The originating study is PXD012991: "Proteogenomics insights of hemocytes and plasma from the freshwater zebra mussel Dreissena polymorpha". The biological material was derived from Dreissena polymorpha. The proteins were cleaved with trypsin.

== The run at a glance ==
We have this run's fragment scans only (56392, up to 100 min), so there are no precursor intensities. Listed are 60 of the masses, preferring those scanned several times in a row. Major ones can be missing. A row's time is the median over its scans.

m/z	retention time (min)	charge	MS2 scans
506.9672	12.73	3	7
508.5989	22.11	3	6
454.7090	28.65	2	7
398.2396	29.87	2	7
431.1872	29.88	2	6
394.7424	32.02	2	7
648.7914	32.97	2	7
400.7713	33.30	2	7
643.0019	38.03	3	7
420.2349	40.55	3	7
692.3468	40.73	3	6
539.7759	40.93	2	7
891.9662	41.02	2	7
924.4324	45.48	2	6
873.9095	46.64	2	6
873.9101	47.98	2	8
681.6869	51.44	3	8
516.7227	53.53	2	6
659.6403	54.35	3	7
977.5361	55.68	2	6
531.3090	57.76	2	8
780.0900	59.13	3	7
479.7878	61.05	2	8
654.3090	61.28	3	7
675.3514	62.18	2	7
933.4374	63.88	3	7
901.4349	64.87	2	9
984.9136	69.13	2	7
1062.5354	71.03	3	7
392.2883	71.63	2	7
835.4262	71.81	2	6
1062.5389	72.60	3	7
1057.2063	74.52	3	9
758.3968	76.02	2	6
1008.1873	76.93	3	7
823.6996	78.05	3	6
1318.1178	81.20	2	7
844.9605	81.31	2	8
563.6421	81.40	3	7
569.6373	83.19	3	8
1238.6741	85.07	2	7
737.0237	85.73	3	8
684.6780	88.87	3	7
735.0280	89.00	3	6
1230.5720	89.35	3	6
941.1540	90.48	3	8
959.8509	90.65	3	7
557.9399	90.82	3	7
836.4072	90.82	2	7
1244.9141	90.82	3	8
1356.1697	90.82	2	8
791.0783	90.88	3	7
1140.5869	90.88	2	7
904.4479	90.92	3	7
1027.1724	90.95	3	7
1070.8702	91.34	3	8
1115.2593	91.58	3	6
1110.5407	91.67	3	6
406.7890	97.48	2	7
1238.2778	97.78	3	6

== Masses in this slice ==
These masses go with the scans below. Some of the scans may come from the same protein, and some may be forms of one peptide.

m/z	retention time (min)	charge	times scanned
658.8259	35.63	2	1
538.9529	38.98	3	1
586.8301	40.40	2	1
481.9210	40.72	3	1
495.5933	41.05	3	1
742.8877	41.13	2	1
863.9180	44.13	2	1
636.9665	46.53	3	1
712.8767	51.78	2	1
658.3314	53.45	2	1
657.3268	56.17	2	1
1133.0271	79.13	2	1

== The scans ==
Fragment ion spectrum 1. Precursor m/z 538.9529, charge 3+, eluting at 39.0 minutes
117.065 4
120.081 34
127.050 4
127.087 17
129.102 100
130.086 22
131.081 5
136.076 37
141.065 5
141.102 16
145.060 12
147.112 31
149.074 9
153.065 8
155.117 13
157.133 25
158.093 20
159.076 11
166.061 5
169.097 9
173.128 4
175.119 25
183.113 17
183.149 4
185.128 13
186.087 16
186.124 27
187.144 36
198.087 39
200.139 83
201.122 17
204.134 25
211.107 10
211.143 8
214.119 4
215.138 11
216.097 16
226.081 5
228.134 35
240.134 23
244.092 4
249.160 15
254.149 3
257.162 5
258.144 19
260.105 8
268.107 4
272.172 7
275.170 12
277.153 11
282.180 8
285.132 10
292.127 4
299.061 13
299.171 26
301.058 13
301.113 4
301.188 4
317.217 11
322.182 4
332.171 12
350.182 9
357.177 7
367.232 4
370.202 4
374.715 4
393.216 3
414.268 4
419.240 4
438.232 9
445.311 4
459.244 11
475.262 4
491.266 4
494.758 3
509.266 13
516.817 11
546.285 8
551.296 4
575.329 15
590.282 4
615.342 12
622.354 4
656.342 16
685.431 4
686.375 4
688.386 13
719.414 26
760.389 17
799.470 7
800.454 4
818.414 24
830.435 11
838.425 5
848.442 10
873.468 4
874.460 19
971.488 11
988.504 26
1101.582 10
Assignment: GSALNALNGENEKLGK
Confidence in the match: 0.99
Source protein: Elongation factor Tu (DPMN_118685, A0A9D4GGW5)
Peak assignments: 129.10 -> y1-H2O | 198.09 -> b3-H2O | 147.11 -> y1 | 186.12 -> y2-H2O | 988.50 -> y9 | 204.13 -> y2 | 130.09 -> y1-NH3 | 874.46 -> y8 | 216.10 -> b3 | 145.06 -> b2 | 317.22 -> y3 | 1101.58 -> y10 | 445.31 -> y4 | 127.05 -> b2-H2O | 117.07 -> a2 | 551.30 -> y10(2+) | 494.76 -> y9(2+)

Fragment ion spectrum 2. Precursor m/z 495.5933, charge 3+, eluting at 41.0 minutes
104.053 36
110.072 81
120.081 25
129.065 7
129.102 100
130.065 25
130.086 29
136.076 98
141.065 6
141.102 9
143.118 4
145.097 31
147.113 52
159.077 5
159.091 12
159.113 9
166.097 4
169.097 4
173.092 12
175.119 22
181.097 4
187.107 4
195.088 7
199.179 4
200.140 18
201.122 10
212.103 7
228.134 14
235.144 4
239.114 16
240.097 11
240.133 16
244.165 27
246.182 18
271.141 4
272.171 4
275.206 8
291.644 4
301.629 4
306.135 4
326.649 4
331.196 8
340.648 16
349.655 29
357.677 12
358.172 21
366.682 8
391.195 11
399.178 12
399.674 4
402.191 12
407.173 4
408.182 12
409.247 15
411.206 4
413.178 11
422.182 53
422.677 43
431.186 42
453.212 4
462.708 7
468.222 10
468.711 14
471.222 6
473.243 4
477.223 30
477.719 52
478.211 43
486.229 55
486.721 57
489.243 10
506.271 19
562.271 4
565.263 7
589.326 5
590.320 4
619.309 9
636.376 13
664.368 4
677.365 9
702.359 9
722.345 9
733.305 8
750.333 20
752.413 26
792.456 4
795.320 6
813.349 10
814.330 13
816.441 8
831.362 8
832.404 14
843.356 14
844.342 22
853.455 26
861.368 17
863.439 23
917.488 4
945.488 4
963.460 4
Assignment: MNRYQGVNLYVK
Confidence in the match: 0.99
Source protein: RRM domain-containing protein (DPMN_183033, A0A9D4DQB0)
Peak assignments: 129.10 -> y1-H2O | 136.08 -> imm(Y) | 147.11 -> y1 | 104.05 -> imm(M) | 130.09 -> y1-NH3 | 750.33 -> b6 | 246.18 -> y2 | 409.25 -> y3 | 636.38 -> y5 | 402.19 -> b3 | 722.35 -> a6 | 677.37 -> y11(2+) | 733.31 -> b6-NH3 | 565.26 -> b4 | 792.46 -> y7 | 963.46 -> b8

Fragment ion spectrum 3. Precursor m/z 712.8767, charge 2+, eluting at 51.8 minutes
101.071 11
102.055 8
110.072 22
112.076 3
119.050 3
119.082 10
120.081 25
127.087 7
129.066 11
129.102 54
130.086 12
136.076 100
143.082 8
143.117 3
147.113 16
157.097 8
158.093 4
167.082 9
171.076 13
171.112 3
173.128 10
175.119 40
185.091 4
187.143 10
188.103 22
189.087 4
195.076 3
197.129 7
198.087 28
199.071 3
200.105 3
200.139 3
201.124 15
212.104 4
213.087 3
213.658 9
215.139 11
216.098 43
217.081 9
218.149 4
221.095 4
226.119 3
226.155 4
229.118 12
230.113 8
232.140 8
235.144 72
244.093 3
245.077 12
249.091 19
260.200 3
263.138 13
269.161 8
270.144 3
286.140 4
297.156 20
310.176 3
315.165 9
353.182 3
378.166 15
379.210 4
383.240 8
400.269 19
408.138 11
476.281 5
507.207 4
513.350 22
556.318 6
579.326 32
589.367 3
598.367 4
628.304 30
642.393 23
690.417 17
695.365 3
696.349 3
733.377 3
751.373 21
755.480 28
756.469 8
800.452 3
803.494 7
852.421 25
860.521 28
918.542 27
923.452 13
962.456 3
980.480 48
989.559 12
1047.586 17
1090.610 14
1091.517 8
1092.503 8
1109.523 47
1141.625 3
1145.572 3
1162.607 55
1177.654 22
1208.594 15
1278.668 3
Assignment: YVDEYLELPKR
Confidence in the match: 0.99
Source protein: Elongation factor Tu (DPMN_118685, A0A9D4GGW5)
Peak assignments: 136.08 -> imm(Y) | 235.14 -> a2 | 1162.61 -> y9 | 175.12 -> y1 | 755.48 -> y6 | 918.54 -> y7 | 642.39 -> y5 | 513.35 -> y4 | 400.27 -> y3 | 1047.59 -> y8 | 378.17 -> b3 | 263.14 -> b2 | 408.14 -> int(DEY) | 102.06 -> imm(E) | 383.24 -> y3-NH3 | 158.09 -> y1-NH3 | 507.21 -> b4 | 1145.57 -> y9-NH3

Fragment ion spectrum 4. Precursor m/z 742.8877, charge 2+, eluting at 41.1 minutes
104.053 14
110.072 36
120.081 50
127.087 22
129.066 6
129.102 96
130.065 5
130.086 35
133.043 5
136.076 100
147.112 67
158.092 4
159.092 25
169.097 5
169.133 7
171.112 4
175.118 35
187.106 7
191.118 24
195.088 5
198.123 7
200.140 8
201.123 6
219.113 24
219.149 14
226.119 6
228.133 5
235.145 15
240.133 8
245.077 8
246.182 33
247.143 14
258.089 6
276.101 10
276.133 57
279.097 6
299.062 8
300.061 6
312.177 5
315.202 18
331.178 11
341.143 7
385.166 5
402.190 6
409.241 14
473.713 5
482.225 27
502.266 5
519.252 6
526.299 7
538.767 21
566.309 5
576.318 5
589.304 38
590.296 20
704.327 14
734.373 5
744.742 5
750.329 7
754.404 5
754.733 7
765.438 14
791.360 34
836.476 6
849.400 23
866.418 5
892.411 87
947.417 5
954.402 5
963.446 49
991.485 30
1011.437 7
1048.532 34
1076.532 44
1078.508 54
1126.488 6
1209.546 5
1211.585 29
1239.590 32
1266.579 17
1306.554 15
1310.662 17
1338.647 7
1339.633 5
The same neutral mass as scan 2, at another charge and at about the same time. Recurring here: that scan's b3, b6, b8, y1, y2 and y3.
Assignment: MNRYQGVNLYVK
Confidence in the match: 0.99
Source protein: RRM domain-containing protein (DPMN_183033, A0A9D4DQB0)
Peak assignments: 136.08 -> imm(Y) | 129.10 -> y1-H2O | 147.11 -> y1 | 963.45 -> b8 | 1076.53 -> b9 | 130.09 -> y1-NH3 | 1048.53 -> a9 | 246.18 -> y2 | 1239.59 -> b10 | 482.23 -> b8(2+) | 849.40 -> b7 | 538.77 -> b9(2+) | 1310.66 -> a11 | 409.24 -> y3 | 104.05 -> imm(M) | 750.33 -> b6 | 1338.65 -> b11 | 402.19 -> b3 | 385.17 -> b3-NH3 | 473.71 -> b8-NH3(2+) | 734.37 -> parent-NH3(2+)

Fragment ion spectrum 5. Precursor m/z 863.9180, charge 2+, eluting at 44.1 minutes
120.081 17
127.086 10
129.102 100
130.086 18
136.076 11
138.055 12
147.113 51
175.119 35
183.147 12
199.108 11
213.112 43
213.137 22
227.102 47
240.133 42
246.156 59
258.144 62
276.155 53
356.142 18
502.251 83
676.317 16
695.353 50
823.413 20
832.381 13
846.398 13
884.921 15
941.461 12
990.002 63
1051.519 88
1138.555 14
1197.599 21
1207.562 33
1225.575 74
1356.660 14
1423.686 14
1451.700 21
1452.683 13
Assignment: FLRYDQIDSSPEEK
Confidence in the match: 0.99
Source protein: Elongation factor Tu (DPMN_118685, A0A9D4GGW5)
Peak assignments: 129.10 -> y1-H2O | 1051.52 -> b8 | 502.25 -> y4 | 1225.58 -> b10 | 258.14 -> y2-H2O | 276.16 -> y2 | 147.11 -> y1 | 695.35 -> b5 | 227.10 -> int(PE) | 1207.56 -> b10-H2O | 1197.60 -> a10 | 823.41 -> b6 | 130.09 -> y1-NH3 | 120.08 -> imm(F) | 676.32 -> y6 | 1138.56 -> b9 | 136.08 -> imm(Y) | 199.11 -> int(PE-CO)

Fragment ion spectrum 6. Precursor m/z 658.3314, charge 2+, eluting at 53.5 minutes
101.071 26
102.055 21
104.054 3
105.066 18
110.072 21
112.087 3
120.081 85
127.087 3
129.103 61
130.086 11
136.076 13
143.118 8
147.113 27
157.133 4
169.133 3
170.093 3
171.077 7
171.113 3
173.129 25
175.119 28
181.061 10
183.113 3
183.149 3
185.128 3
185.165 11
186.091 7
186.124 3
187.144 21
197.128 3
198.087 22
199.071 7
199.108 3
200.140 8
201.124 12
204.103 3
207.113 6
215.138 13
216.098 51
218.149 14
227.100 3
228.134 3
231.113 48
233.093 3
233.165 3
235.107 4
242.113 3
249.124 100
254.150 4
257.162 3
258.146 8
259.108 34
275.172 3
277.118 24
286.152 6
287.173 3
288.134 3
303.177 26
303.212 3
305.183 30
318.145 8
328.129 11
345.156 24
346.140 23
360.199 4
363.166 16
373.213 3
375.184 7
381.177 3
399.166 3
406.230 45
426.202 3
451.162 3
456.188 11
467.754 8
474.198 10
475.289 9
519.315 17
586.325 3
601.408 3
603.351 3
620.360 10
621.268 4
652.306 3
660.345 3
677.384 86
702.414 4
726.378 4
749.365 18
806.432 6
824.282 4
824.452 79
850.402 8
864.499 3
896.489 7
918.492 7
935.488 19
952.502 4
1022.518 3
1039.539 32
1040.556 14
Assignment: EFSQFGTITSAK
Confidence in the match: 0.99
Source protein: RRM domain-containing protein (DPMN_183033, A0A9D4DQB0)
Peak assignments: 249.12 -> a2 | 677.38 -> y7 | 120.08 -> imm(F) | 824.45 -> y8 | 129.10 -> y1-H2O | 216.10 -> int(SQ) | 406.23 -> y4 | 259.11 -> b2-H2O | 1039.54 -> y10 | 305.18 -> y3 | 147.11 -> y1 | 101.07 -> imm(Q) | 277.12 -> b2 | 345.16 -> int(FSQ-H2O) | 346.14 -> b3-H2O | 198.09 -> int(SQ-H2O) | 102.06 -> a1 | 187.14 -> int(TI-CO) | 935.49 -> y9-NH3 | 519.32 -> y5 | 363.17 -> int(FSQ) | 218.15 -> y2 | 215.14 -> int(TI) | 201.12 -> y2-NH3 | 130.09 -> y1-NH3 | 620.36 -> y6 | 474.20 -> b4-H2O | 200.14 -> y2-H2O | 467.75 -> y9-H2O(2+) | 207.11 -> int(FS-CO) | 806.43 -> y8-H2O | 952.50 -> y9 | 235.11 -> int(FS) | 621.27 -> b5-H2O | 197.13 -> int(TI-H2O) | 287.17 -> y3-H2O | 1022.52 -> y10-NH3

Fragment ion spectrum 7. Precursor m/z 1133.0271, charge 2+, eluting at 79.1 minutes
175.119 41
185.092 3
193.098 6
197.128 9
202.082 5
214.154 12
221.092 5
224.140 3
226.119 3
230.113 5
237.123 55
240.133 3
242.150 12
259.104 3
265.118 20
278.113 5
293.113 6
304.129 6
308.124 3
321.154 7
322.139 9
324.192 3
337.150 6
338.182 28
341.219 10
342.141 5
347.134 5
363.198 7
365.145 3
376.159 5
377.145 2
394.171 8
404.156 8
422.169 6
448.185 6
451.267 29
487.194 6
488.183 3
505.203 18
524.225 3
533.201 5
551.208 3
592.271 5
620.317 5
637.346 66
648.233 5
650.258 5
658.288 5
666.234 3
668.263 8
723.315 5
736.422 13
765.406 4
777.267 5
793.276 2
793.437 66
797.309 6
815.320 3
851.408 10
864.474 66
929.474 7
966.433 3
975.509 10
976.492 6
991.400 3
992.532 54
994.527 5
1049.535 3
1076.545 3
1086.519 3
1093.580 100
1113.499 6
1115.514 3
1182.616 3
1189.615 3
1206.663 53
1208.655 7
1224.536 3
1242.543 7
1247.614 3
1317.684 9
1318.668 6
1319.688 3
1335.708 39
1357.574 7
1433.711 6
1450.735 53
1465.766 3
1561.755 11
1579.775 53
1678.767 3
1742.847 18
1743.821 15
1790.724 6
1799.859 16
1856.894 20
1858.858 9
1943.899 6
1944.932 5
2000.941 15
Assignment: TYGSGGYEDELTQAGVWLYR
Confidence in the match: 0.99
Source protein: Endoglucanase (DPMN_065642, A0A9D3YWV0)
Peak assignments: 1093.58 -> y9 | 637.35 -> y4 | 864.47 -> y7 | 793.44 -> y6 | 237.12 -> a2 | 992.53 -> y8 | 1206.66 -> y10 | 1450.74 -> y12 | 1579.78 -> y13 | 175.12 -> y1 | 1335.71 -> y11 | 451.27 -> y3 | 338.18 -> y2 | 1856.89 -> y16 | 265.12 -> b2 | 505.20 -> b6-H2O | 1742.85 -> y14 | 1799.86 -> y15 | 2000.94 -> y18 | 1561.76 -> y13-H2O | 975.51 -> y8-NH3 | 322.14 -> b3 | 1317.68 -> y11-H2O | 668.26 -> b7-H2O | 321.15 -> y2-NH3 | 1433.71 -> y12-NH3 | 304.13 -> b3-H2O | 193.10 -> int(YG-CO) | 1943.90 -> y17 | 797.31 -> b8-H2O | 293.11 -> int(YE) | 448.19 -> b5-H2O | 620.32 -> y4-NH3 | 278.11 -> int(GGY) | 221.09 -> int(YG) | 230.11 -> int(TQ) | 202.08 -> int(GSG) | 1076.55 -> y9-NH3 | 259.10 -> int(GSGG) | 365.15 -> int(YGSG) | 815.32 -> b8 | 308.12 -> int(YGS)

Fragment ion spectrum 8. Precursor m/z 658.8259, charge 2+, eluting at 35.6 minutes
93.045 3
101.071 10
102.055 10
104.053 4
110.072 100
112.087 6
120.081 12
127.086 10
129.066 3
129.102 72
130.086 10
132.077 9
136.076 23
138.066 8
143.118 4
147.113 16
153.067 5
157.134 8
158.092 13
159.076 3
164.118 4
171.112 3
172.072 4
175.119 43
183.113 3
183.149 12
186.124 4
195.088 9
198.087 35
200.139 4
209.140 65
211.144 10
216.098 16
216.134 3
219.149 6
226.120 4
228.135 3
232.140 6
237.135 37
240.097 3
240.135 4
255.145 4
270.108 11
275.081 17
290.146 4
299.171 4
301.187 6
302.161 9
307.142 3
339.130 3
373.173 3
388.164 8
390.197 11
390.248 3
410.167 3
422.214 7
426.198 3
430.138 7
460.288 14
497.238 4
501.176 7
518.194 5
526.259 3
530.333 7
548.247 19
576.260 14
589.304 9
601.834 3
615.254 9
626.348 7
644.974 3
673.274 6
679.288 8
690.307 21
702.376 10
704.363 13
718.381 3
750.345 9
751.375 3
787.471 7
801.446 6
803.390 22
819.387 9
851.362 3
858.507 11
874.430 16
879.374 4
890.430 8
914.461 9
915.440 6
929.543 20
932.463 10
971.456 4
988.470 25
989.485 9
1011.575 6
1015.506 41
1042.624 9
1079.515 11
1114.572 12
Compared with scan 1, this peptide measures about 298.20 Da lighter. Recurring here: scan 1's b3 and y1. Moved by the same mass: that scan's y8 to 576.26 (y5 here), y9 to 690.31 (y6 here), y10 to 803.39 (y7 here).
Assignment: GSALNALNGENEK
Confidence in the match: 0.99
Source protein: Elongation factor Tu (DPMN_118685, A0A9D4GGW5)
Peak assignments: 129.10 -> y1-H2O | 198.09 -> b3-H2O | 988.47 -> y9 | 803.39 -> y7 | 690.31 -> y6 | 874.43 -> y8 | 147.11 -> y1 | 216.10 -> b3 | 576.26 -> y5 | 390.20 -> y3 | 130.09 -> y1-NH3 | 102.06 -> imm(E) | 673.27 -> y6-NH3 | 497.24 -> b6-NH3 | 426.20 -> b5-NH3 | 373.17 -> y3-NH3

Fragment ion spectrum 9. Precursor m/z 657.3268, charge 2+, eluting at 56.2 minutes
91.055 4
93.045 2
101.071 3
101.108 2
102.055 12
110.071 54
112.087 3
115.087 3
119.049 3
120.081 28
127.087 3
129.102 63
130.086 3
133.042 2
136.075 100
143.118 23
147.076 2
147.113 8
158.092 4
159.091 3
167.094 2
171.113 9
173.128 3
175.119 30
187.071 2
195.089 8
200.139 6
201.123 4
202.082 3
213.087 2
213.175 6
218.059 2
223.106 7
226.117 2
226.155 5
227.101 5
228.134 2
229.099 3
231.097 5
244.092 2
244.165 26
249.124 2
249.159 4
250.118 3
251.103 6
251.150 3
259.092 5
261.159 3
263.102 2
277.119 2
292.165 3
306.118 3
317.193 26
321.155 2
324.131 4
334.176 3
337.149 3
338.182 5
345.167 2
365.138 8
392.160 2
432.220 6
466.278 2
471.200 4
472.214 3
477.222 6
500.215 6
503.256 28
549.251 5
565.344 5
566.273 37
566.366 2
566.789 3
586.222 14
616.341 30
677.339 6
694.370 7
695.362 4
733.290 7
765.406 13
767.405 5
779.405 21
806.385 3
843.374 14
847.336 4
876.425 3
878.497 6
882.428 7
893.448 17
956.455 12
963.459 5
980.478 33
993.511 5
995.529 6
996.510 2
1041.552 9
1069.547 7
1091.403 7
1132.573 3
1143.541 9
Assignment: GLYSNYIADAAR
Confidence in the match: 0.99
Source protein: Endoglucanase (DPMN_065642, A0A9D3YWV0)
Peak assignments: 136.08 -> imm(Y) | 980.48 -> y9 | 616.34 -> y6 | 175.12 -> y1 | 503.26 -> y5 | 317.19 -> y3 | 143.12 -> a2 | 779.41 -> y7 | 893.45 -> y8 | 1143.54 -> y10 | 171.11 -> b2 | 882.43 -> b8 | 432.22 -> y4 | 963.46 -> y9-NH3 | 158.09 -> y1-NH3 | 112.09 -> imm(R-NH3) | 334.18 -> b3 | 876.43 -> y8-NH3

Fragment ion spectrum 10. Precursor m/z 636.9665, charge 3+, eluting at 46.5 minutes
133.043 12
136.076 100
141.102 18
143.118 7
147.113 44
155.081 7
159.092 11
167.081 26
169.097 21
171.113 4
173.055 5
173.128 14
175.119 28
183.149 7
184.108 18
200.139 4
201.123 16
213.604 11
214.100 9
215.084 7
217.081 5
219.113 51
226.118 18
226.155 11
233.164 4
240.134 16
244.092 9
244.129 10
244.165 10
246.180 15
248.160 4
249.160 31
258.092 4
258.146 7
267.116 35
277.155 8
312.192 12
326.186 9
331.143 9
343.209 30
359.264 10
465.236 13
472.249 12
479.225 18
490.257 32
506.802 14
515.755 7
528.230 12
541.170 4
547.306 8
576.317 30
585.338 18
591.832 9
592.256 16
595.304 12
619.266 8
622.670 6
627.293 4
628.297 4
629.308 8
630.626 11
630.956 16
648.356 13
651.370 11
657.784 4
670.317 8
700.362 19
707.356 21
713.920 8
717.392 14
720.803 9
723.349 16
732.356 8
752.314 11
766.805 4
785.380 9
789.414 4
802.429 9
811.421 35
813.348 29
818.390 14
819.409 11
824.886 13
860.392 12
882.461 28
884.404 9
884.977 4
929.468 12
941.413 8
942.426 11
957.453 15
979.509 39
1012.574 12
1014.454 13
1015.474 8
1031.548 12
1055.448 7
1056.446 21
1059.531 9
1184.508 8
Assignment: QMLDRGEAGDQMGC(cam)LVK picked at isotope +1
Confidence in the match: 0.90
Source protein: Elongation factor Tu (DPMN_118685, A0A9D4GGW5)
Peak assignments: 147.11 -> y1 | 576.32 -> y5 | 813.35 -> b7-NH3 | 1056.45 -> b10-NH3 | 707.36 -> y6 | 592.26 -> b11-H2O(2+) | 630.96 -> parent-NH3(3+) | 246.18 -> y2 | 818.39 -> y7-NH3 | 824.89 -> y15(2+) | 133.04 -> imm(C(cam)) | 528.23 -> b10-H2O(2+) | 630.63 -> parent-H2O(3+) | 359.26 -> y3 | 331.14 -> int(GC(cam)L) | 244.09 -> int(AGD) | 941.41 -> b9-NH3 | 1184.51 -> b11-NH3 | 1055.45 -> b10-H2O | 657.78 -> b12-H2O(2+) | 766.81 -> b14-NH3(2+) | 628.30 -> b5-NH3 M+1 | 627.29 -> b5-NH3

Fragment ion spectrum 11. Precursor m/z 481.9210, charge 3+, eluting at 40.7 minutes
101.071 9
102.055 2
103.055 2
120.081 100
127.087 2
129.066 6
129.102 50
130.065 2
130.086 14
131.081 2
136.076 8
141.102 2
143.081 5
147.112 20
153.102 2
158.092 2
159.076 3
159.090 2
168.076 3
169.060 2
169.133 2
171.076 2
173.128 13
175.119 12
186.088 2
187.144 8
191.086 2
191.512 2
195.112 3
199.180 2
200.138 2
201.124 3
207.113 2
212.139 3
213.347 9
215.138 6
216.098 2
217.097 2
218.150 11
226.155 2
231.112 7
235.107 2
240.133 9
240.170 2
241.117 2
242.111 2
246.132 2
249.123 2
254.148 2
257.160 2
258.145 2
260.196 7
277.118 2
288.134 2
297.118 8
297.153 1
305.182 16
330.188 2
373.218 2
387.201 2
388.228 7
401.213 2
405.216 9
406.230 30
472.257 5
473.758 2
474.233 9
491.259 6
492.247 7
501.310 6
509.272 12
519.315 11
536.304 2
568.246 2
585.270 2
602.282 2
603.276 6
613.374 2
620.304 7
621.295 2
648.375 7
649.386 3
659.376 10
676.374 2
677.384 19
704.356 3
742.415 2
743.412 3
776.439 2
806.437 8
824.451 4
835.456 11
Against scan 6, this peptide measures about 128.09 Da heavier. Shared peaks include scan 6's y1, y2, y3, y4, y5, y7 and y8. Shifted by that mass: scan 6's b2 to 405.22 (b3 here).
Assignment: KEFSQFGTITSAK
Confidence in the match: 0.99
Source protein: RRM domain-containing protein (DPMN_183033, A0A9D4DQB0)
Peak assignments: 120.08 -> imm(F) | 129.10 -> y1-H2O | 406.23 -> y4 | 147.11 -> y1 | 677.38 -> y7 | 305.18 -> y3 | 130.09 -> y1-NH3 | 519.32 -> y5 | 218.15 -> y2 | 659.38 -> y7-H2O | 240.13 -> b2-H2O | 101.07 -> imm(Q) | 474.23 -> b4-H2O | 405.22 -> b3 | 806.44 -> y8-H2O | 187.14 -> int(TI-CO) | 492.25 -> b4 | 620.30 -> b5 | 603.28 -> b5-NH3 | 215.14 -> int(TI) | 824.45 -> y8 | 201.12 -> y2-NH3 | 159.08 -> int(GT) | 277.12 -> int(EF) | 102.06 -> imm(E) | 258.15 -> b2 | 217.10 -> int(FS-H2O) | 235.11 -> int(FS) | 207.11 -> int(FS-CO) | 387.20 -> b3-H2O | 330.19 -> y7-H2O(2+) | 241.12 -> b2-NH3 | 249.12 -> int(EF-CO) | 200.14 -> y2-H2O | 131.08 -> int(GT-CO) | 216.10 -> int(SQ)

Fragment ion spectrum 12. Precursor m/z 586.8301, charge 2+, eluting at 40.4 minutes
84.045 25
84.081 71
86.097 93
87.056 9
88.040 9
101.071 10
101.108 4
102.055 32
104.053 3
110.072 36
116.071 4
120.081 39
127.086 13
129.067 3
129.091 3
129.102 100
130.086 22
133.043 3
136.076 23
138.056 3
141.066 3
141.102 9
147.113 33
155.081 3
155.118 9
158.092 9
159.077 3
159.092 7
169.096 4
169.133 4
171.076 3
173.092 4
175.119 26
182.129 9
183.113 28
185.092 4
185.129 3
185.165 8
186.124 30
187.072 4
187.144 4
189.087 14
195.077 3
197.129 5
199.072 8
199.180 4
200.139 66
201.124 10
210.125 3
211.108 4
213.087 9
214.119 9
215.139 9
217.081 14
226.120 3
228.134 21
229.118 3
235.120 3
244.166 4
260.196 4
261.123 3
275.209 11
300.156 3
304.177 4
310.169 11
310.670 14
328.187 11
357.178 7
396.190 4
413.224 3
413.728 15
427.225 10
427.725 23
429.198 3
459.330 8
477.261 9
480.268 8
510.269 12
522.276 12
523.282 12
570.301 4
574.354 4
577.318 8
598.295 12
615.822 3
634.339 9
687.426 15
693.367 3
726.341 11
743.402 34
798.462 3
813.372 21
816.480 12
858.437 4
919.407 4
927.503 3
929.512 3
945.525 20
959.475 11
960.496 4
Assignment: NLEEIDALKK
Confidence in the match: 0.98
Source protein: Elongation factor Tu (DPMN_118685, A0A9D4GGW5)
Peak assignments: 129.10 -> y1-H2O | 86.10 -> imm(L/I) | 84.08 -> imm(K-NH3) | 200.14 -> a2 | 147.11 -> y1 | 102.06 -> imm(E) | 84.05 -> imm(E-H2O) | 130.09 -> y1-NH3 | 228.13 -> b2 | 945.53 -> y8 | 816.48 -> y7 | 275.21 -> y2 | 88.04 -> imm(D) | 87.06 -> a1 | 459.33 -> y4 | 357.18 -> b3 | 211.11 -> b2-NH3 | 101.11 -> imm(K) | 574.35 -> y5 | 429.20 -> int(EIDA) | 300.16 -> int(IDA) | 210.13 -> b2-H2O

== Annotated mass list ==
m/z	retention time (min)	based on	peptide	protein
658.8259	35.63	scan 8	GSALNALNGENEK	Elongation factor Tu (A0A9D4GGW5)
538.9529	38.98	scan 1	GSALNALNGENEKLGK	Elongation factor Tu (A0A9D4GGW5)
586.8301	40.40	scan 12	NLEEIDALKK	Elongation factor Tu (A0A9D4GGW5)
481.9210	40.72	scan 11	KEFSQFGTITSAK	RRM domain-containing protein (A0A9D4DQB0)
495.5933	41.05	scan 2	MNRYQGVNLYVK	RRM domain-containing protein (A0A9D4DQB0)
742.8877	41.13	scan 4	MNRYQGVNLYVK	RRM domain-containing protein (A0A9D4DQB0)
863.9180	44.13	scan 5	FLRYDQIDSSPEEK	Elongation factor Tu (A0A9D4GGW5)
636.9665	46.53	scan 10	QMLDRGEAGDQMGC(cam)LVK picked at isotope +1	Elongation factor Tu (A0A9D4GGW5)
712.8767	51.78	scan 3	YVDEYLELPKR	Elongation factor Tu (A0A9D4GGW5)
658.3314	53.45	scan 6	EFSQFGTITSAK	RRM domain-containing protein (A0A9D4DQB0)
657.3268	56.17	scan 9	GLYSNYIADAAR	Endoglucanase (A0A9D3YWV0)
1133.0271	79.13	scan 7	TYGSGGYEDELTQAGVWLYR	Endoglucanase (A0A9D3YWV0)

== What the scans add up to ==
- Scans 1, 3, 5, 8, 10 and 12: 6 peptides of Elongation factor Tu (DPMN_118685, A0A9D4GGW5). These scans cover residues 89-102, 217-232, 241-251, 310-326 and 442-451 of its 465 residues.
- Scans 2, 4, 6 and 11: 3 peptides of RRM domain-containing protein (DPMN_183033, A0A9D4DQB0). These scans cover residues 1-12 and 25-37 of its 52 residues.
- Scans 7 and 9: 2 peptides of Endoglucanase (DPMN_065642, A0A9D3YWV0). These scans cover residues 415-446 of its 668 residues.